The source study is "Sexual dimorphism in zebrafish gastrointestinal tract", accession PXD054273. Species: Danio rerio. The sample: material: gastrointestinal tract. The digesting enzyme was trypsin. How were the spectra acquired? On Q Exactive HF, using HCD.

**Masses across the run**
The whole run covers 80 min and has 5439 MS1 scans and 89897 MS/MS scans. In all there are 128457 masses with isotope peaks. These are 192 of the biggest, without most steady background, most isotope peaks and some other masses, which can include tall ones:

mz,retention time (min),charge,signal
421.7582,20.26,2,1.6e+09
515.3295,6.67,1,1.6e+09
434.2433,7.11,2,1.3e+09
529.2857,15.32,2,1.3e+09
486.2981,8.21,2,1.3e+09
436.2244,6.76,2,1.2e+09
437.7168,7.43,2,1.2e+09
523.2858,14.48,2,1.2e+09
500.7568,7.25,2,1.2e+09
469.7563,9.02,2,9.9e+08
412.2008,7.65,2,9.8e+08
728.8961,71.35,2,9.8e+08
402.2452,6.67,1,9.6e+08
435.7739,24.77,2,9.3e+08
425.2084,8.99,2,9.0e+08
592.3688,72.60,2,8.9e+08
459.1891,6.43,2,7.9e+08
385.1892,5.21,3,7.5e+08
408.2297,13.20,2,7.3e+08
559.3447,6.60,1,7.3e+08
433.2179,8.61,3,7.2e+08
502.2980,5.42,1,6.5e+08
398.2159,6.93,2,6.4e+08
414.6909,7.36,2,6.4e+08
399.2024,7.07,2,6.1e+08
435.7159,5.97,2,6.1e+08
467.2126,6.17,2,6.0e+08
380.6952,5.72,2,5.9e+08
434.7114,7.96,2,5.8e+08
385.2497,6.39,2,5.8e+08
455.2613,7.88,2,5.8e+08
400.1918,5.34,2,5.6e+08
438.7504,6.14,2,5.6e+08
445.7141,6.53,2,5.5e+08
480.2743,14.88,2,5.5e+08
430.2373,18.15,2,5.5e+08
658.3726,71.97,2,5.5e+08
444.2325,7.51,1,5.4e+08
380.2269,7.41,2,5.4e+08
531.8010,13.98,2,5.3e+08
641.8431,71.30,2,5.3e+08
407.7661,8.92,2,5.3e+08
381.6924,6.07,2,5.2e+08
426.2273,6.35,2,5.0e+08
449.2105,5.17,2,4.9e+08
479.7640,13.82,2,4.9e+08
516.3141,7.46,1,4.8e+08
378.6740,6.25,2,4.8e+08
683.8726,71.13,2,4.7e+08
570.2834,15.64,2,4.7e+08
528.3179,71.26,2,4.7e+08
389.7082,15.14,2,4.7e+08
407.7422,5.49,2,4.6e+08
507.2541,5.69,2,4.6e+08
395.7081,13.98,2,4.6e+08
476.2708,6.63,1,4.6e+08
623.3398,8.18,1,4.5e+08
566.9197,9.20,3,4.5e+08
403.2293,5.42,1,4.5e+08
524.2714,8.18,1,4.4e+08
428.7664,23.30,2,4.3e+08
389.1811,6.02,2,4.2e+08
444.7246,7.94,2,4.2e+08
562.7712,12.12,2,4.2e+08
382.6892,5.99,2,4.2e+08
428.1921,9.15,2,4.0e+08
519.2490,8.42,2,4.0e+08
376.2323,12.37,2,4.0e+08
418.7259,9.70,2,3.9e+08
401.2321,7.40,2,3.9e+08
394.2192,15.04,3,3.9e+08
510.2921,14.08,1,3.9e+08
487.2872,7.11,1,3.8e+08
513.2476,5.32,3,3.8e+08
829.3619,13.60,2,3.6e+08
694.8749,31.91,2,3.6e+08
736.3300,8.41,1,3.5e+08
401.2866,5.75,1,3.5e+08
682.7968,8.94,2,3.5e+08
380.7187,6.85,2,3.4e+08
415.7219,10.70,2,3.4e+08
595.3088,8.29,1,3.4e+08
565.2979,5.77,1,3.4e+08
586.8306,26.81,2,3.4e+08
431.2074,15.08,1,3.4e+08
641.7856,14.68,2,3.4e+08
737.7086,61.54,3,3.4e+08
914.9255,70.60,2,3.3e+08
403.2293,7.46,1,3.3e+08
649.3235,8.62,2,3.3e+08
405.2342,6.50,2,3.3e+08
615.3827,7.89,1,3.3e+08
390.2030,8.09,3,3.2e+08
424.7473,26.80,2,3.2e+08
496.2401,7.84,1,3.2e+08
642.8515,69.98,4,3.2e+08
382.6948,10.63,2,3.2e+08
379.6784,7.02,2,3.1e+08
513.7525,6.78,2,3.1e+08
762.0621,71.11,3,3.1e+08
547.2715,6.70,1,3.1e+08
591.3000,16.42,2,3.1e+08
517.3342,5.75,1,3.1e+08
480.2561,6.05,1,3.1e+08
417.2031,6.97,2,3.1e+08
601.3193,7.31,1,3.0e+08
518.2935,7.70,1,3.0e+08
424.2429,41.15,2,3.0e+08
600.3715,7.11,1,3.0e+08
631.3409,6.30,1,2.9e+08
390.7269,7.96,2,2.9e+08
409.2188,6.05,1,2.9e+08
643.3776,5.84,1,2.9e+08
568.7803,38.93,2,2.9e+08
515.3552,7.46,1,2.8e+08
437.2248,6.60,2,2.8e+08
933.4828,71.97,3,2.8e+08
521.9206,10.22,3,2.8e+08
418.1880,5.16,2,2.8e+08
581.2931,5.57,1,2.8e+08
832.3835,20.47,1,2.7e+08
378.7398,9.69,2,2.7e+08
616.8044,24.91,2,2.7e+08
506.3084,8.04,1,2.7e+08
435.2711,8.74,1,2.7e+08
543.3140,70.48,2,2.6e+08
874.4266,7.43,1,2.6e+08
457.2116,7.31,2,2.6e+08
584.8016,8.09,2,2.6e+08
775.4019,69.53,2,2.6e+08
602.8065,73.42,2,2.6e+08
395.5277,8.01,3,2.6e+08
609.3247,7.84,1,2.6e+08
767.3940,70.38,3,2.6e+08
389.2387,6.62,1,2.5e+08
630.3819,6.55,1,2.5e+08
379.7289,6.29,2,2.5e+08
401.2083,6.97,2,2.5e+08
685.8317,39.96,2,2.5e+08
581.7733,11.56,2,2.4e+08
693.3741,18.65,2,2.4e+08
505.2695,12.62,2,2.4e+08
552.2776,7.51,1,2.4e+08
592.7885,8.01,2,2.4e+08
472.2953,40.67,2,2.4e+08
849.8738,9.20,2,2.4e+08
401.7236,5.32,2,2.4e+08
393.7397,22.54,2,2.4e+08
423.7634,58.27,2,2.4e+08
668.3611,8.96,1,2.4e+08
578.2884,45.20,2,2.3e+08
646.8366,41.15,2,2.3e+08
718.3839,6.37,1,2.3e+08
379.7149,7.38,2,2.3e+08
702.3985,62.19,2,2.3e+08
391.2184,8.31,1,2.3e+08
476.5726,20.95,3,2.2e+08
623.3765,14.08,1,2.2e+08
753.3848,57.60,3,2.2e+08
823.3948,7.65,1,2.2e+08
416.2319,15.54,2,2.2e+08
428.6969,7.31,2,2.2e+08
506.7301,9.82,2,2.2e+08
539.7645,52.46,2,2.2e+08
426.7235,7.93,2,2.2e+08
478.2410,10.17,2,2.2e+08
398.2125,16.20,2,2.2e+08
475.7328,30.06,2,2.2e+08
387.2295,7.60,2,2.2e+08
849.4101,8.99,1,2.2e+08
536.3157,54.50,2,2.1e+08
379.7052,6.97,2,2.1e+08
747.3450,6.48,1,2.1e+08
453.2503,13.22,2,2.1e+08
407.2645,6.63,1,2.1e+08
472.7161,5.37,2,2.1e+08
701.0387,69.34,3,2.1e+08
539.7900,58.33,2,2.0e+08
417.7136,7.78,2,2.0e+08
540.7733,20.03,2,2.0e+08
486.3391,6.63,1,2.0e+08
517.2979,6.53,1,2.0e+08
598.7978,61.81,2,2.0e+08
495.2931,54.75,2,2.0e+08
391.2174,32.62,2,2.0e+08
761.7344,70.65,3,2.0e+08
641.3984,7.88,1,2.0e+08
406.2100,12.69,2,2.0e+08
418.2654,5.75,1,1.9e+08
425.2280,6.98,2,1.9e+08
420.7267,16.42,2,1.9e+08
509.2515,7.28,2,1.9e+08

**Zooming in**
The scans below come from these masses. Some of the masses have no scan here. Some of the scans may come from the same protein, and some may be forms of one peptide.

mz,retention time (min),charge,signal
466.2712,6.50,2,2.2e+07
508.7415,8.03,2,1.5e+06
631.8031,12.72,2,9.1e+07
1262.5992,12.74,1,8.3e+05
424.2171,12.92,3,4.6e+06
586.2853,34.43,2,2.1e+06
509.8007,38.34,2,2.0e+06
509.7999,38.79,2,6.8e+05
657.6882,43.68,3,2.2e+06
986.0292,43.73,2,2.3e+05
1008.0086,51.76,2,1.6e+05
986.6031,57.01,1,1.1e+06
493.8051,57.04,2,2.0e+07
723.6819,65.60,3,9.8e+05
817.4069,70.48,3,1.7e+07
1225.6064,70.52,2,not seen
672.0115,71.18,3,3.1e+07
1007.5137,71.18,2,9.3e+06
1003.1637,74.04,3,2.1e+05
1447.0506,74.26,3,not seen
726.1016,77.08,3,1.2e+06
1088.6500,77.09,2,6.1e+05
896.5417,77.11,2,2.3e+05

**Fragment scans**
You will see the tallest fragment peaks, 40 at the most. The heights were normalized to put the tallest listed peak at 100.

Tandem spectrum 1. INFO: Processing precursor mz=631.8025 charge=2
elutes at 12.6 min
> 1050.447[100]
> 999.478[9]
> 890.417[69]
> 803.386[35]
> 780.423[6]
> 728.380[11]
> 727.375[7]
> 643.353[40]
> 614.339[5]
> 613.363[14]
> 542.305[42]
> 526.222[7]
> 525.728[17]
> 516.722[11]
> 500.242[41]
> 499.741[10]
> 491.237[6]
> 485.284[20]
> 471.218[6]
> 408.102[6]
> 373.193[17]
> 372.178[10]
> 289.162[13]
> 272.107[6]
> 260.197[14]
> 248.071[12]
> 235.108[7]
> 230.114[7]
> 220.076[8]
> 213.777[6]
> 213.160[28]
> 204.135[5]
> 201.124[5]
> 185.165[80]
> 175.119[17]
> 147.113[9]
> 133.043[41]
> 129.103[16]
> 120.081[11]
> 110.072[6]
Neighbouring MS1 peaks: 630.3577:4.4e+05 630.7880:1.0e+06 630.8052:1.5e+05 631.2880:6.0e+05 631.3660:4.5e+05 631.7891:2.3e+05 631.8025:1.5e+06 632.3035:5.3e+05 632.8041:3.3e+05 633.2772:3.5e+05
Peptide call: LVC(cam)SC(cam)TGPVNR
Confidence in the match: 99%
Protein: Uncharacterized protein LOC767682 (sb:cb283, Q08CQ0)
Peak annotations: 133.043 (Imm-C(cam)); 175.119 (y1); 185.165 (a2); 213.160 (b2); 220.076 (internal C(cam)S-CO); 248.071 (internal C(cam)S); 289.162 (y2); 373.193 (b3); 408.102 (internal C(cam)SC(cam)); 485.284 (y4); 516.722 (y9-H2O++); 525.728 (y9++); 542.305 (y5); 643.353 (y6); 803.386 (y7); 890.417 (y8); 1050.447 (y9)

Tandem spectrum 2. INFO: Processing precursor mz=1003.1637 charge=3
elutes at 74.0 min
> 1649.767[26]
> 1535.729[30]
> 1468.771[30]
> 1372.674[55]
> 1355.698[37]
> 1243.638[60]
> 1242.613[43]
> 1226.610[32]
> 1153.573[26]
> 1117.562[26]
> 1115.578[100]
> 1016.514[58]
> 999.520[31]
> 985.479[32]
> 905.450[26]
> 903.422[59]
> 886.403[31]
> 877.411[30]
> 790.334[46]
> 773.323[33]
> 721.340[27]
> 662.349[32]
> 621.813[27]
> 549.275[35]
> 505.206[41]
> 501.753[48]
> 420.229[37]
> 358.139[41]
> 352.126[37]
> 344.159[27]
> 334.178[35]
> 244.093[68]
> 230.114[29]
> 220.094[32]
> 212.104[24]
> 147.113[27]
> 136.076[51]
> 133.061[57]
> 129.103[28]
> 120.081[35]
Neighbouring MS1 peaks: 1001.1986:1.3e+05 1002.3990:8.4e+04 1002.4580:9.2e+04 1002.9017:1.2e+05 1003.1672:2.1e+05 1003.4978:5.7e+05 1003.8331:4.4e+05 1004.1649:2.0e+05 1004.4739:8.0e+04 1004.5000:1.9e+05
Peptide call: DQNFDGIILITQNYEQLPNELEC(cam)LK
Confidence in the match: 99%
Protein: Uncharacterized protein LOC767682 (sb:cb283, Q08CQ0)
Peak annotations: 120.081 (Imm-F); 129.103 (y1-H2O); 136.076 (Imm-Y); 147.113 (y1); 212.104 (internal PN); 230.114 (internal TQ); 244.093 (b2); 344.159 (internal TQN); 358.139 (b3); 420.229 (y3); 501.753 (y8++); 505.206 (b4); 549.275 (y4); 662.349 (y5); 773.323 (b7-NH3); 790.334 (b7); 886.403 (b8-NH3); 903.422 (b8); 905.450 (y7); 985.479 (y8-NH3); 1016.514 (b9); 1115.578 (y9); 1226.610 (y10-NH3); 1243.638 (y10); 1372.674 (y11); 1535.729 (y12); 1649.767 (y13)

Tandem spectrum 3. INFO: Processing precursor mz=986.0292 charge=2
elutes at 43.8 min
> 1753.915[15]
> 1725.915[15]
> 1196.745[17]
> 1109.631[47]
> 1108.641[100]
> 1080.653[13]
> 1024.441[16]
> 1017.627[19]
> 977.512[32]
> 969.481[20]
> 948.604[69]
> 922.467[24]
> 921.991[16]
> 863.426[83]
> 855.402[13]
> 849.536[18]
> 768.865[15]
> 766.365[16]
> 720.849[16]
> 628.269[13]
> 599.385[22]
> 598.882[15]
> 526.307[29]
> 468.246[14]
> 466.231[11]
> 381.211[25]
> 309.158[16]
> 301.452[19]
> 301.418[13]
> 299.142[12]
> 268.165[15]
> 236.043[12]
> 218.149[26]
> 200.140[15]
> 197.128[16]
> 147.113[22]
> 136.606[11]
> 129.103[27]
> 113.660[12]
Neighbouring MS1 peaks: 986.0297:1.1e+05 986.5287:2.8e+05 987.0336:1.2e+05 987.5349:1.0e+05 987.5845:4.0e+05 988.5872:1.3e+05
Peptide call: AGLQRPLLVC(cam)PPNSSYAK
Confidence in the match: 99%
Protein: Uncharacterized protein LOC767682 (sb:cb283, Q08CQ0)
Peak annotations: 129.103 (y1-H2O); 147.113 (y1); 200.140 (y2-H2O); 218.149 (y2); 309.158 (internal PPN); 381.211 (y3); 468.246 (y4); 526.307 (b5); 766.365 (y7); 849.536 (b8); 863.426 (y8); 921.991 (y16++); 948.604 (b9); 977.512 (parent-NH3++); 1108.641 (b10); 1725.915 (a16); 1753.915 (b16)

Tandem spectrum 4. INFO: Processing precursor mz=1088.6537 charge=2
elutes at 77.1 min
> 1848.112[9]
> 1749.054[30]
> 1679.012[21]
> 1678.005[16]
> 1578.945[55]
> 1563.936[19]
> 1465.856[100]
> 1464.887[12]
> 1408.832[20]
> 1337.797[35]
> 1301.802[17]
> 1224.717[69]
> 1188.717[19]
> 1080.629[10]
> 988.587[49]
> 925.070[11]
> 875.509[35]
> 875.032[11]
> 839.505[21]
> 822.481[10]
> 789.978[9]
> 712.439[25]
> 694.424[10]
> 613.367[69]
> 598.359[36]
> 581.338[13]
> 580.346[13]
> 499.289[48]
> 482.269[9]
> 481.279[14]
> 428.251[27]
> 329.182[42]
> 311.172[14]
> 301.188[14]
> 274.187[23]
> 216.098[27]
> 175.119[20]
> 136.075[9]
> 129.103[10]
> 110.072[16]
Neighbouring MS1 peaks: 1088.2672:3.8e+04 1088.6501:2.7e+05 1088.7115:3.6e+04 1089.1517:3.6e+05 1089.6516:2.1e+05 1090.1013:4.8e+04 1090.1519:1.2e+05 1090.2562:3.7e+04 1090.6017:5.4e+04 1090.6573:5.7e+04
Peptide call: NTLVAVLGALHVLYVPLEVR
Confidence in the match: 90%
Protein: Uncharacterized protein LOC767682 (sb:cb283, Q08CQ0)
Peak annotations: 110.072 (Imm-H); 136.075 (Imm-Y); 175.119 (y1); 216.098 (b2); 274.187 (y2); 301.188 (a3); 311.172 (b3-H2O); 329.182 (b3); 428.251 (b4); 481.279 (b5-H2O); 482.269 (b5-NH3); 499.289 (b5); 580.346 (b6-H2O); 581.338 (b6-NH3); 598.359 (b6); 613.367 (y5); 694.424 (b7-NH3); 712.439 (y6); 789.978 (y14++); 822.481 (b9-NH3); 839.505 (b9); 875.032 (y16++); 875.509 (y7); 988.587 (y8); 1188.717 (b12); 1224.717 (y10); 1301.802 (b13); 1337.797 (y11); 1408.832 (y12); 1465.856 (y13); 1563.936 (b15); 1578.945 (y14); 1678.005 (y15); 1679.012 (y15 13C); 1749.054 (y16); 1848.112 (y17)

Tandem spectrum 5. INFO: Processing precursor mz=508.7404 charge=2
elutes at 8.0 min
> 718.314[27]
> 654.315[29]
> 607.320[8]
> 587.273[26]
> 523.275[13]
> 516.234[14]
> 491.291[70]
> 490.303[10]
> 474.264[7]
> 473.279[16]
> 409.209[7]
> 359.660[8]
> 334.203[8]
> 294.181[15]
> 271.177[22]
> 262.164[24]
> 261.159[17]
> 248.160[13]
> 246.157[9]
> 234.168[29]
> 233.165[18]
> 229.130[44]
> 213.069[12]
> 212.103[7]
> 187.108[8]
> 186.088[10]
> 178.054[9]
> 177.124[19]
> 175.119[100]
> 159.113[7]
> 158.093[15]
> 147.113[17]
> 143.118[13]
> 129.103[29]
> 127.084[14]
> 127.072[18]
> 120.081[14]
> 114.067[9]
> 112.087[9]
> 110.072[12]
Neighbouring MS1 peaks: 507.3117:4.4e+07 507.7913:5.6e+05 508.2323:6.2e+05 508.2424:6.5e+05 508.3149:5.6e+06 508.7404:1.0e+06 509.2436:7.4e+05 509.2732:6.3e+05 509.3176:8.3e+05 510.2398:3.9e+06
Peptide call: AGGIMAGM(ox)HR
Confidence in the match: 99%
Protein: a variant or close relative of Uncharacterized protein LOC767682 (sb:cb283, Q08CQ0)
Peak annotations: 110.072 (Imm-H); 112.087 (Imm-R-NH3); 158.093 (a3); 175.119 (y1); 186.088 (b3); 359.660 (y6++); 516.234 (y4); 523.275 (y5-CH4SO); 587.273 (y5); 654.315 (y6-CH4SO); 718.314 (y6)

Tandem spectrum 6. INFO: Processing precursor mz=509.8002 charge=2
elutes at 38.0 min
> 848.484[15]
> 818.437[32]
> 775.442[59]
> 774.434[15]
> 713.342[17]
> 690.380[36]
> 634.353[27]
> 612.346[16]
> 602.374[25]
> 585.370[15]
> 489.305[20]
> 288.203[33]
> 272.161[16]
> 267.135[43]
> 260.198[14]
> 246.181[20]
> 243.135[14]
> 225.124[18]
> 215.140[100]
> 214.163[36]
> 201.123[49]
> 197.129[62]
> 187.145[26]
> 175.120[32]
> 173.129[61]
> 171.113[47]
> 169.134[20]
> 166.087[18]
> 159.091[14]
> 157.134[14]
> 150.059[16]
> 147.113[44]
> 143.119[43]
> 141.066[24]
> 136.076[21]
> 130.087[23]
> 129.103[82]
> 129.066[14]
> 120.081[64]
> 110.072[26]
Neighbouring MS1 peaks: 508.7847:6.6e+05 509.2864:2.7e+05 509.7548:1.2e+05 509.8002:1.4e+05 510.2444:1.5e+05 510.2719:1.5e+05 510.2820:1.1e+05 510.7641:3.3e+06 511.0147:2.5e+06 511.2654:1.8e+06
Peptide call: VATLGIW(diox)VK
Confidence in the match: 85%
Competing matches: something unlisted (confidence 15%)
Protein: Uncharacterized protein LOC767682 (sb:cb283, Q08CQ0)
Peak annotations: 129.103 (y1-H2O); 130.087 (y1-NH3); 143.119 (a2); 147.113 (y1); 159.091 (Imm-W); 171.113 (b2); 246.181 (y2); 272.161 (b3); 634.353 (y5); 848.484 (y7)

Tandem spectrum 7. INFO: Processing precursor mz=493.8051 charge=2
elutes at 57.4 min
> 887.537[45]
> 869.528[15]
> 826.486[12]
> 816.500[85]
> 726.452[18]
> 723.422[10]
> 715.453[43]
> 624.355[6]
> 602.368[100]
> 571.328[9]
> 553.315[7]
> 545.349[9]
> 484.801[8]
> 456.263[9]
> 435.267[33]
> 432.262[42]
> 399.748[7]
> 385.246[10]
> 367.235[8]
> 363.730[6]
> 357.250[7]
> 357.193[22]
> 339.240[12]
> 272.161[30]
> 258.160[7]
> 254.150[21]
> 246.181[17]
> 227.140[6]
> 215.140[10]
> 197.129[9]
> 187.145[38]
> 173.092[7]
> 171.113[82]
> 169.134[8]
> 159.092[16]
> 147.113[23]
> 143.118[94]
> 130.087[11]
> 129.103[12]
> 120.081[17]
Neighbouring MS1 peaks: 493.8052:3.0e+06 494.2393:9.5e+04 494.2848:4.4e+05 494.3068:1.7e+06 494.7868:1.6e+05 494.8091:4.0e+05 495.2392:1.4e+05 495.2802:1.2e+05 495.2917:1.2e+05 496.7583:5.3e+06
Against scan 6, the neutral mass is about 31.99 Da lighter. The peaks in common include that scan's b2, b3, y1 and y2. Shifted by that mass: that scan's y5 to 602.368, y7 to 816.500.
Peptide call: VATLGIWVK
Confidence in the match: 99%
Protein: Uncharacterized protein LOC767682 (sb:cb283, Q08CQ0)
Peak annotations: 129.103 (y1-H2O); 130.087 (y1-NH3); 143.118 (a2); 147.113 (y1); 159.092 (Imm-W); 171.113 (b2); 173.092 (internal AT); 187.145 (internal TL-CO); 197.129 (internal TL-H2O); 215.140 (internal TL); 246.181 (y2); 254.150 (b3-H2O); 272.161 (b3); 357.193 (internal GIW); 357.250 (a4); 367.235 (b4-H2O); 385.246 (b4); 399.748 (y7-H2O++); 432.262 (y3); 435.267 (y8-H2O++); 456.263 (internal GIWV); 484.801 (parent-H2O++); 545.349 (y4); 602.368 (y5); 715.453 (y6); 723.422 (b7-H2O); 816.500 (y7); 869.528 (y8-H2O); 887.537 (y8)

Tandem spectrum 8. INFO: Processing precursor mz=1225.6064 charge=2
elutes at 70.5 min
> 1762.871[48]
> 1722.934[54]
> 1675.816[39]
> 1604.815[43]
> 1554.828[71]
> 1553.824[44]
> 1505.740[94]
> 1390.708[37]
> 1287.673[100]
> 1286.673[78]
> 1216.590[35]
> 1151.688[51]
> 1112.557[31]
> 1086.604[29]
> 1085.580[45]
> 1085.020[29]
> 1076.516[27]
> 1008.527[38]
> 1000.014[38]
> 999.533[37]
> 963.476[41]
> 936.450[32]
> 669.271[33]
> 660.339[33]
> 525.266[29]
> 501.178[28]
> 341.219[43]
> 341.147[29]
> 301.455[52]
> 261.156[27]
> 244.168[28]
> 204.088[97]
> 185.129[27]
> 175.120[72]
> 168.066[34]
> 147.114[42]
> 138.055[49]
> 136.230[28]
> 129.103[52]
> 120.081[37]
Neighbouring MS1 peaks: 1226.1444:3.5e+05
Peptide call: APLQDYSAVDC(cam)C(cam)IKDEVVVLR
Confidence in the match: 90%
Protein: Uncharacterized protein LOC767682 (sb:cb283, Q08CQ0)
Peak annotations: 175.120 (y1); 525.266 (b5); 963.476 (y16++); 1076.516 (y18-NH3++); 1085.020 (y18++); 1216.590 (parent-H2O++); 1390.708 (y11); 1505.740 (y12); 1604.815 (y13); 1762.871 (y15)

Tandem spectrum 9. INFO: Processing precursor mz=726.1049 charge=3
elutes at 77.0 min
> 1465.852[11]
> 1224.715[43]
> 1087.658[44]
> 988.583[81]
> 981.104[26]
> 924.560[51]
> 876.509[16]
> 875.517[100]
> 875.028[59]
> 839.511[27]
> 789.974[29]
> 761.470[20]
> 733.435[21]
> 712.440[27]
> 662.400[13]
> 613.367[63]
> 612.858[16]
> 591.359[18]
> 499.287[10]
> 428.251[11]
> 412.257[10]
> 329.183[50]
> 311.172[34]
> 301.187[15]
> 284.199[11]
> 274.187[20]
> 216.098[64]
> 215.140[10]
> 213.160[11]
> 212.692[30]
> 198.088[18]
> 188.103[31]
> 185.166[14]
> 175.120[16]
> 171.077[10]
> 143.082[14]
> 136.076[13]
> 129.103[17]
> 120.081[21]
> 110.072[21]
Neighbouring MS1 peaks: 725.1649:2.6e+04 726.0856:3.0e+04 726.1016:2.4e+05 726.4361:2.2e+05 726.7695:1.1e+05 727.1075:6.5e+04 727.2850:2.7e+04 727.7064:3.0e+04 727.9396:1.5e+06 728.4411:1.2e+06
Same neutral mass as scan 4, at another charge and at about the same time. Shared peaks include scan 4's y2, y5, y6, y8, y10, y13, y14++ and y16++.
Peptide call: NTLVAVLGALHVLYVPLEVR
Confidence in the match: 90%
Protein: Uncharacterized protein LOC767682 (sb:cb283, Q08CQ0)
Peak annotations: 110.072 (Imm-H); 136.076 (Imm-Y); 175.120 (y1); 185.166 (internal LV-CO); 188.103 (a2); 198.088 (b2-H2O); 213.160 (internal LV); 215.140 (internal TL); 216.098 (b2); 274.187 (y2); 284.199 (internal LVA); 301.187 (a3); 311.172 (b3-H2O); 329.183 (b3); 428.251 (b4); 499.287 (b5); 612.858 (y10++); 613.367 (y5); 712.440 (y6); 733.435 (y13++); 789.974 (y14++); 875.028 (y16++); 924.560 (y17++); 981.104 (y18++); 988.583 (y8); 1087.658 (y9); 1224.715 (y10); 1465.852 (y13)

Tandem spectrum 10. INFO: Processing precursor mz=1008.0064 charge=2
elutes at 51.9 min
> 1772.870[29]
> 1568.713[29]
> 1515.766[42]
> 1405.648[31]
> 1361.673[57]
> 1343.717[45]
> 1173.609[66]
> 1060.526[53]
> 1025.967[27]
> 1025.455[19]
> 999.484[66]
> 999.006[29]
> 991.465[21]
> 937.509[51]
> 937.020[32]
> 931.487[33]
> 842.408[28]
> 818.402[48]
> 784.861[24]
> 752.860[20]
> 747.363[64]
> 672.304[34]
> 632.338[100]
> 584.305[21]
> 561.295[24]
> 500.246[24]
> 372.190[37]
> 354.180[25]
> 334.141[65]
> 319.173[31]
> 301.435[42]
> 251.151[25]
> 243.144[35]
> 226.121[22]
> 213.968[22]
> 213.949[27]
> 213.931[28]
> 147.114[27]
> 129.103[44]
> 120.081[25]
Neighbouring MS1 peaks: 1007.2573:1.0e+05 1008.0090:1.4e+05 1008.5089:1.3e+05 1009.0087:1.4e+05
Peptide call: NKEQGDGIIELAN(deam)ALESGR
Confidence in the match: 99%
Protein: Uncharacterized protein LOC767682 (sb:cb283, Q08CQ0)
Peak annotations: 226.121 (b2-NH3); 243.144 (b2); 319.173 (y3); 354.180 (b3-H2O); 372.190 (b3); 500.246 (b4); 561.295 (y5); 632.338 (y6); 672.304 (b6); 747.363 (y7); 818.402 (y8); 842.408 (b8); 931.487 (y9); 999.006 (parent-H2O++); 999.484 (parent-NH3++); 1060.526 (y10); 1173.609 (y11); 1343.717 (y13); 1515.766 (y15); 1772.870 (y17)

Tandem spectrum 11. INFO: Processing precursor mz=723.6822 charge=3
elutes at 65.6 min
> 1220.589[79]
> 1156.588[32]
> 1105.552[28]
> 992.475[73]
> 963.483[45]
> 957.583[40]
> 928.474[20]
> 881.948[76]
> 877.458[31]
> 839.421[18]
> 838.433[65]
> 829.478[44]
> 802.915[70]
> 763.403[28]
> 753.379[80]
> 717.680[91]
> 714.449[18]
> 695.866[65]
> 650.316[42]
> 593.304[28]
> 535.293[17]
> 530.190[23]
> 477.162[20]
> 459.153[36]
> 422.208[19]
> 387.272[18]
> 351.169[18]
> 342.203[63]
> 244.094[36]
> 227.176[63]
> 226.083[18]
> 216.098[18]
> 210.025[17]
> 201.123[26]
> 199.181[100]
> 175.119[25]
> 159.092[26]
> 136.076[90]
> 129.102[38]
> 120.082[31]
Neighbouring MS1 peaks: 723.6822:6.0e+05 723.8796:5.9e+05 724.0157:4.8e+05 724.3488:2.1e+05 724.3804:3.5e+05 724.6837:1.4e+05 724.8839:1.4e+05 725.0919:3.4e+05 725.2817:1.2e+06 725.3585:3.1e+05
Compared with scan 8, the neutral mass is about 281.17 Da lighter. Shared peaks include that scan's y1 and y16++. Moved by the same mass: scan 8's b5 to 244.094 (b2 here).
Peptide call: QDYSAVDC(cam)C(cam)IKDEVVVLR
Confidence in the match: 99%
Protein: Uncharacterized protein LOC767682 (sb:cb283, Q08CQ0)
Peak annotations: 136.076 (Imm-Y); 175.119 (y1); 216.098 (a2); 226.083 (b2-H2O); 244.094 (b2); 387.272 (y3); 477.162 (b4-NH3); 695.866 (y11++); 714.449 (y6); 717.680 (parent-H2O+++); 753.379 (y12++); 802.915 (y13++); 829.478 (y7); 838.433 (y14++); 881.948 (y15++); 957.583 (y8); 963.483 (y16++)

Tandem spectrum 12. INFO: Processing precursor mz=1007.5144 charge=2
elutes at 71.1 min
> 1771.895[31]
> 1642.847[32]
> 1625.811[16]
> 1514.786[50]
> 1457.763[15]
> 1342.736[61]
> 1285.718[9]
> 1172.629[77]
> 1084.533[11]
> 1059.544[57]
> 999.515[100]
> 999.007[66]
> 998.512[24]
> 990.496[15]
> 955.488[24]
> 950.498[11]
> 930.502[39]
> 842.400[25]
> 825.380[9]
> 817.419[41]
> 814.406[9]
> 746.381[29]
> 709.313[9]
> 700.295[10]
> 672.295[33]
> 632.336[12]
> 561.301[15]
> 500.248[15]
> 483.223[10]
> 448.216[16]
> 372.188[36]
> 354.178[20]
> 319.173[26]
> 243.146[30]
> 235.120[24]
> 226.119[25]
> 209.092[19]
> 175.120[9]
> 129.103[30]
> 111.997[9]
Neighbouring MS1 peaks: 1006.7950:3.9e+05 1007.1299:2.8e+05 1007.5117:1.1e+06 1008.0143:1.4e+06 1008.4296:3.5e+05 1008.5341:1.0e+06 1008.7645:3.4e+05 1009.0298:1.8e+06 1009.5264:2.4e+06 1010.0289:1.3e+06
Compared with scan 10, this peptide measures about 0.98 Da lighter. Recurring here: scan 10's b2, b3, b4, b6, b8, y3, y5 and y6. Shifted by that mass: scan 10's y7 to 746.381, y8 to 817.419, y9 to 930.502, y10 to 1059.544, y11 to 1172.629.
Peptide call: NKEQGDGIIELANALESGR
Confidence in the match: 99%
Protein: Uncharacterized protein LOC767682 (sb:cb283, Q08CQ0)
Peak annotations: 175.120 (y1); 226.119 (b2-NH3); 243.146 (b2); 319.173 (y3); 354.178 (b3-H2O); 372.188 (b3); 448.216 (y4); 483.223 (b4-NH3); 500.248 (b4); 561.301 (y5); 632.336 (y6); 672.295 (b6); 746.381 (y7); 814.406 (a8); 817.419 (y8); 825.380 (b8-NH3); 842.400 (b8); 930.502 (y9); 950.498 (y18++); 955.488 (b9); 998.512 (parent-H2O++); 999.007 (parent-NH3++); 999.515 (parent-NH3++ 13C); 1059.544 (y10); 1084.533 (b10); 1172.629 (y11); 1285.718 (y12); 1342.736 (y13); 1457.763 (y14); 1514.786 (y15); 1625.811 (y16-NH3); 1642.847 (y16); 1771.895 (y17)

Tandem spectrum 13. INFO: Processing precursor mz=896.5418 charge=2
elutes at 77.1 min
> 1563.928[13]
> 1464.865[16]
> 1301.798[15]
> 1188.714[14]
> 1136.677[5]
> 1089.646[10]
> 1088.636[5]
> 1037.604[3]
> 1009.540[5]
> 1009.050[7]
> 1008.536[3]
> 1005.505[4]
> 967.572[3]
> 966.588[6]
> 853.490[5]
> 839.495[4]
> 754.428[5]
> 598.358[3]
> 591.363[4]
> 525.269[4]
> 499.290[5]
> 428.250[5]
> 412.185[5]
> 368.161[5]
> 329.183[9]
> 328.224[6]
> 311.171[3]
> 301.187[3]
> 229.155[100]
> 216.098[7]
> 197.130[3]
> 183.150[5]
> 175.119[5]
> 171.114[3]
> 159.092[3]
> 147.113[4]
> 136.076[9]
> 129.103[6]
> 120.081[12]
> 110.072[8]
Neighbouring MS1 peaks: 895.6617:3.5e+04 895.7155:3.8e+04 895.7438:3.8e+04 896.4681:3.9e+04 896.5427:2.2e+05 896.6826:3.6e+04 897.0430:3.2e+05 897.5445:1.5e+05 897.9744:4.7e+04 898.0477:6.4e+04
Compared with scan 4, this peptide measures about 384.22 Da lighter. The two peak together, so the shorter may have broken off the longer in the ion source. The peaks in common include that scan's b3, b4, b5, b6, b9, b12, b13 and b15. Moved by the same mass: that scan's y6 to 328.224 (y3 here).
Peptide call: NTLVAVLGALHVLYVPL
Confidence in the match: 99%
Protein: Uncharacterized protein LOC767682 (sb:cb283, Q08CQ0)
Peak annotations: 110.072 (Imm-H); 136.076 (Imm-Y); 171.114 (internal VA); 197.130 (internal VP); 216.098 (b2); 229.155 (y2); 301.187 (a3); 311.171 (b3-H2O); 328.224 (y3); 329.183 (b3); 428.250 (b4); 499.290 (b5); 598.358 (b6); 839.495 (b9); 1089.646 (b11); 1188.714 (b12); 1301.798 (b13); 1464.865 (b14); 1563.928 (b15)

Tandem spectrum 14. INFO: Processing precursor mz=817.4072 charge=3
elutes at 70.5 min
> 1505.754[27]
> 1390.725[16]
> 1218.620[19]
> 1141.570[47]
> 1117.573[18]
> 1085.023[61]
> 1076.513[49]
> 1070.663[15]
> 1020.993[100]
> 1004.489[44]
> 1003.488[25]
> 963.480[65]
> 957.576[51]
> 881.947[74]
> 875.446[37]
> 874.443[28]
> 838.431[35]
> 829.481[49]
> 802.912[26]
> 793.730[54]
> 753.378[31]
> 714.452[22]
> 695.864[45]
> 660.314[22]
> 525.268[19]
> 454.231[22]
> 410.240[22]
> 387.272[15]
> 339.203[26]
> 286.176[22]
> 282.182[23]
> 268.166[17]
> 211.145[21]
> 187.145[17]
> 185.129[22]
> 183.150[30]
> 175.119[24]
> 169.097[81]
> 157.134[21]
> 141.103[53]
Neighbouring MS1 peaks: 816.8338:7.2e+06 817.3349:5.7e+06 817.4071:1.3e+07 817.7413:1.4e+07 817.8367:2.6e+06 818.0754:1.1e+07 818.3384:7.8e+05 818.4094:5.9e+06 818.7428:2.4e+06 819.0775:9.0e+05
The same neutral mass as scan 8, at another charge and at about the same time. The peaks in common include that scan's b5, y1, y11, y12, y16++ and y18++.
Peptide call: APLQDYSAVDC(cam)C(cam)IKDEVVVLR
Confidence in the match: 99%
Protein: Uncharacterized protein LOC767682 (sb:cb283, Q08CQ0)
Peak annotations: 141.103 (a2); 169.097 (b2); 175.119 (y1); 183.150 (internal PL-CO); 211.145 (internal PL); 282.182 (b3); 339.203 (internal PLQ); 387.272 (y3); 410.240 (b4); 454.231 (internal PLQD); 525.268 (b5); 695.864 (y11++); 714.452 (y6); 753.378 (y12++); 793.730 (y20+++); 802.912 (y13++); 829.481 (y7); 838.431 (y14++); 881.947 (y15++); 957.576 (y8); 963.480 (y16++); 1020.993 (y17++); 1070.663 (y9); 1076.513 (y18-NH3++); 1085.023 (y18++); 1141.570 (y19++); 1390.725 (y11); 1505.754 (y12)

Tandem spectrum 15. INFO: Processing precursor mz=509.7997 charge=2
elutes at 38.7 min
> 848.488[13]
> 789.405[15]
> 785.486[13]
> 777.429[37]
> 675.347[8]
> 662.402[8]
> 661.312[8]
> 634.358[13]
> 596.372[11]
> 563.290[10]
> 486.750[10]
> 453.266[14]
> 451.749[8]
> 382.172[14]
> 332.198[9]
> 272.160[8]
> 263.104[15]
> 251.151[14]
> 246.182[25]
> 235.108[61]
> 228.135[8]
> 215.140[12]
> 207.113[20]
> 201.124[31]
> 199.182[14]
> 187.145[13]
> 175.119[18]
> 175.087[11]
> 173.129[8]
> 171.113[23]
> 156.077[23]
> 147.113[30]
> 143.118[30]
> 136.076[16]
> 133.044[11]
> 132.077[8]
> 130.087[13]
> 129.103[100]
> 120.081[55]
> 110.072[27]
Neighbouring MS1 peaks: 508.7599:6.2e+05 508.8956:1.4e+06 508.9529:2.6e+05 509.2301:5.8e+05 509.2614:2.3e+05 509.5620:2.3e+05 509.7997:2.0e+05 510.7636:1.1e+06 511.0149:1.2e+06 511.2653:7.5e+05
Same precursor as scan 6. Recurring here: that scan's b2, b3, y1, y2, y5 and y7.
Peptide call: VATLGIW(diox)VK
Confidence in the match: 85%
Competing matches: something unlisted (confidence 15%)
Protein: Uncharacterized protein LOC767682 (sb:cb283, Q08CQ0)
Peak annotations: 129.103 (y1-H2O); 130.087 (y1-NH3); 143.118 (a2); 147.113 (y1); 171.113 (b2); 246.182 (y2); 272.160 (b3); 451.749 (y8-NH3++); 634.358 (y5); 848.488 (y7)

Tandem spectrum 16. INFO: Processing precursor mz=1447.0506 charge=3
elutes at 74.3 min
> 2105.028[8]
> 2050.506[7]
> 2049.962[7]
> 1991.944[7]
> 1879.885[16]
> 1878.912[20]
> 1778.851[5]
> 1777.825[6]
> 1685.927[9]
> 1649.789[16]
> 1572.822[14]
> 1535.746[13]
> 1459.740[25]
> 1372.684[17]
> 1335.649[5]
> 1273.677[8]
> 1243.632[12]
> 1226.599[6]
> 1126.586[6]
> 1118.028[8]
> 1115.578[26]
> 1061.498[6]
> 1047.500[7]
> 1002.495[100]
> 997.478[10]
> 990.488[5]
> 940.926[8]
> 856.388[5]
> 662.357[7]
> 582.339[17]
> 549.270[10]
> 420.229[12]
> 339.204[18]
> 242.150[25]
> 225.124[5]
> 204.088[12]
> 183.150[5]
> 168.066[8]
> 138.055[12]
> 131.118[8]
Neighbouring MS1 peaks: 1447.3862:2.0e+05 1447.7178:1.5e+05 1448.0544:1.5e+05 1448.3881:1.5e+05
Compared with scan 2, this peptide measures about 1331.66 Da heavier. Shared peaks include that scan's y3, y4, y5, y9, y10, y11, y12 and y13.
Peptide call: IQPIQFTTDC(cam)KDQNFDGIILITQNYEQLPNELEC(cam)LK
Confidence in the match: 90%
Protein: Uncharacterized protein LOC767682 (sb:cb283, Q08CQ0)
Peak annotations: 225.124 (b2-NH3); 242.150 (b2); 339.204 (b3); 420.229 (y3); 549.270 (y4); 662.357 (y5); 1002.495 (y8); 1061.498 (b18++); 1115.578 (y9); 1118.028 (b19++); 1226.599 (y10-NH3); 1243.632 (y10); 1372.684 (y11); 1535.746 (y12); 1649.789 (y13); 1777.825 (y14); 1878.912 (y15); 2105.028 (y17)

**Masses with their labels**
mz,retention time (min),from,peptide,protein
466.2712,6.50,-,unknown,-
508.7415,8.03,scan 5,AGGIMAGM(ox)HR,a variant or close relative of sb:cb283
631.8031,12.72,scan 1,LVC(cam)SC(cam)TGPVNR,sb:cb283
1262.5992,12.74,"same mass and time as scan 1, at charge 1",LVC(cam)SC(cam)TGPVNR,sb:cb283
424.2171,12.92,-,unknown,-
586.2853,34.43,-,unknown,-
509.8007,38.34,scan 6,VATLGIW(diox)VK,sb:cb283
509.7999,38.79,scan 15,VATLGIW(diox)VK,sb:cb283
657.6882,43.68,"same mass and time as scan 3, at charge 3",AGLQRPLLVC(cam)PPNSSYAK,sb:cb283
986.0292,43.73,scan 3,AGLQRPLLVC(cam)PPNSSYAK,sb:cb283
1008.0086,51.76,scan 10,NKEQGDGIIELAN(deam)ALESGR,sb:cb283
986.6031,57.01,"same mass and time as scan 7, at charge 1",VATLGIWVK,sb:cb283
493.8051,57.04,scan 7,VATLGIWVK,sb:cb283
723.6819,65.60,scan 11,QDYSAVDC(cam)C(cam)IKDEVVVLR,sb:cb283
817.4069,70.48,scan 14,APLQDYSAVDC(cam)C(cam)IKDEVVVLR,sb:cb283
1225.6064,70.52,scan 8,APLQDYSAVDC(cam)C(cam)IKDEVVVLR,sb:cb283
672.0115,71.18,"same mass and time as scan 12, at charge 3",NKEQGDGIIELANALESGR,sb:cb283
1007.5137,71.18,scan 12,NKEQGDGIIELANALESGR,sb:cb283
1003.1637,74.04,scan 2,DQNFDGIILITQNYEQLPNELEC(cam)LK,sb:cb283
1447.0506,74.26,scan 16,IQPIQFTTDC(cam)KDQNFDGIILITQNYEQLPNELEC(cam)LK,sb:cb283
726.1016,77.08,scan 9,NTLVAVLGALHVLYVPLEVR,sb:cb283
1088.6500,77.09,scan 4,NTLVAVLGALHVLYVPLEVR,sb:cb283
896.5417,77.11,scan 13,NTLVAVLGALHVLYVPL,sb:cb283

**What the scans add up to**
- Scans 1, 2, 3, 4, 5, 6, 7, 8, 9, 10, 11, 12, 13, 14, 15 and 16: 11 peptides of Uncharacterized protein LOC767682 (sb:cb283, Q08CQ0) or of its close relatives.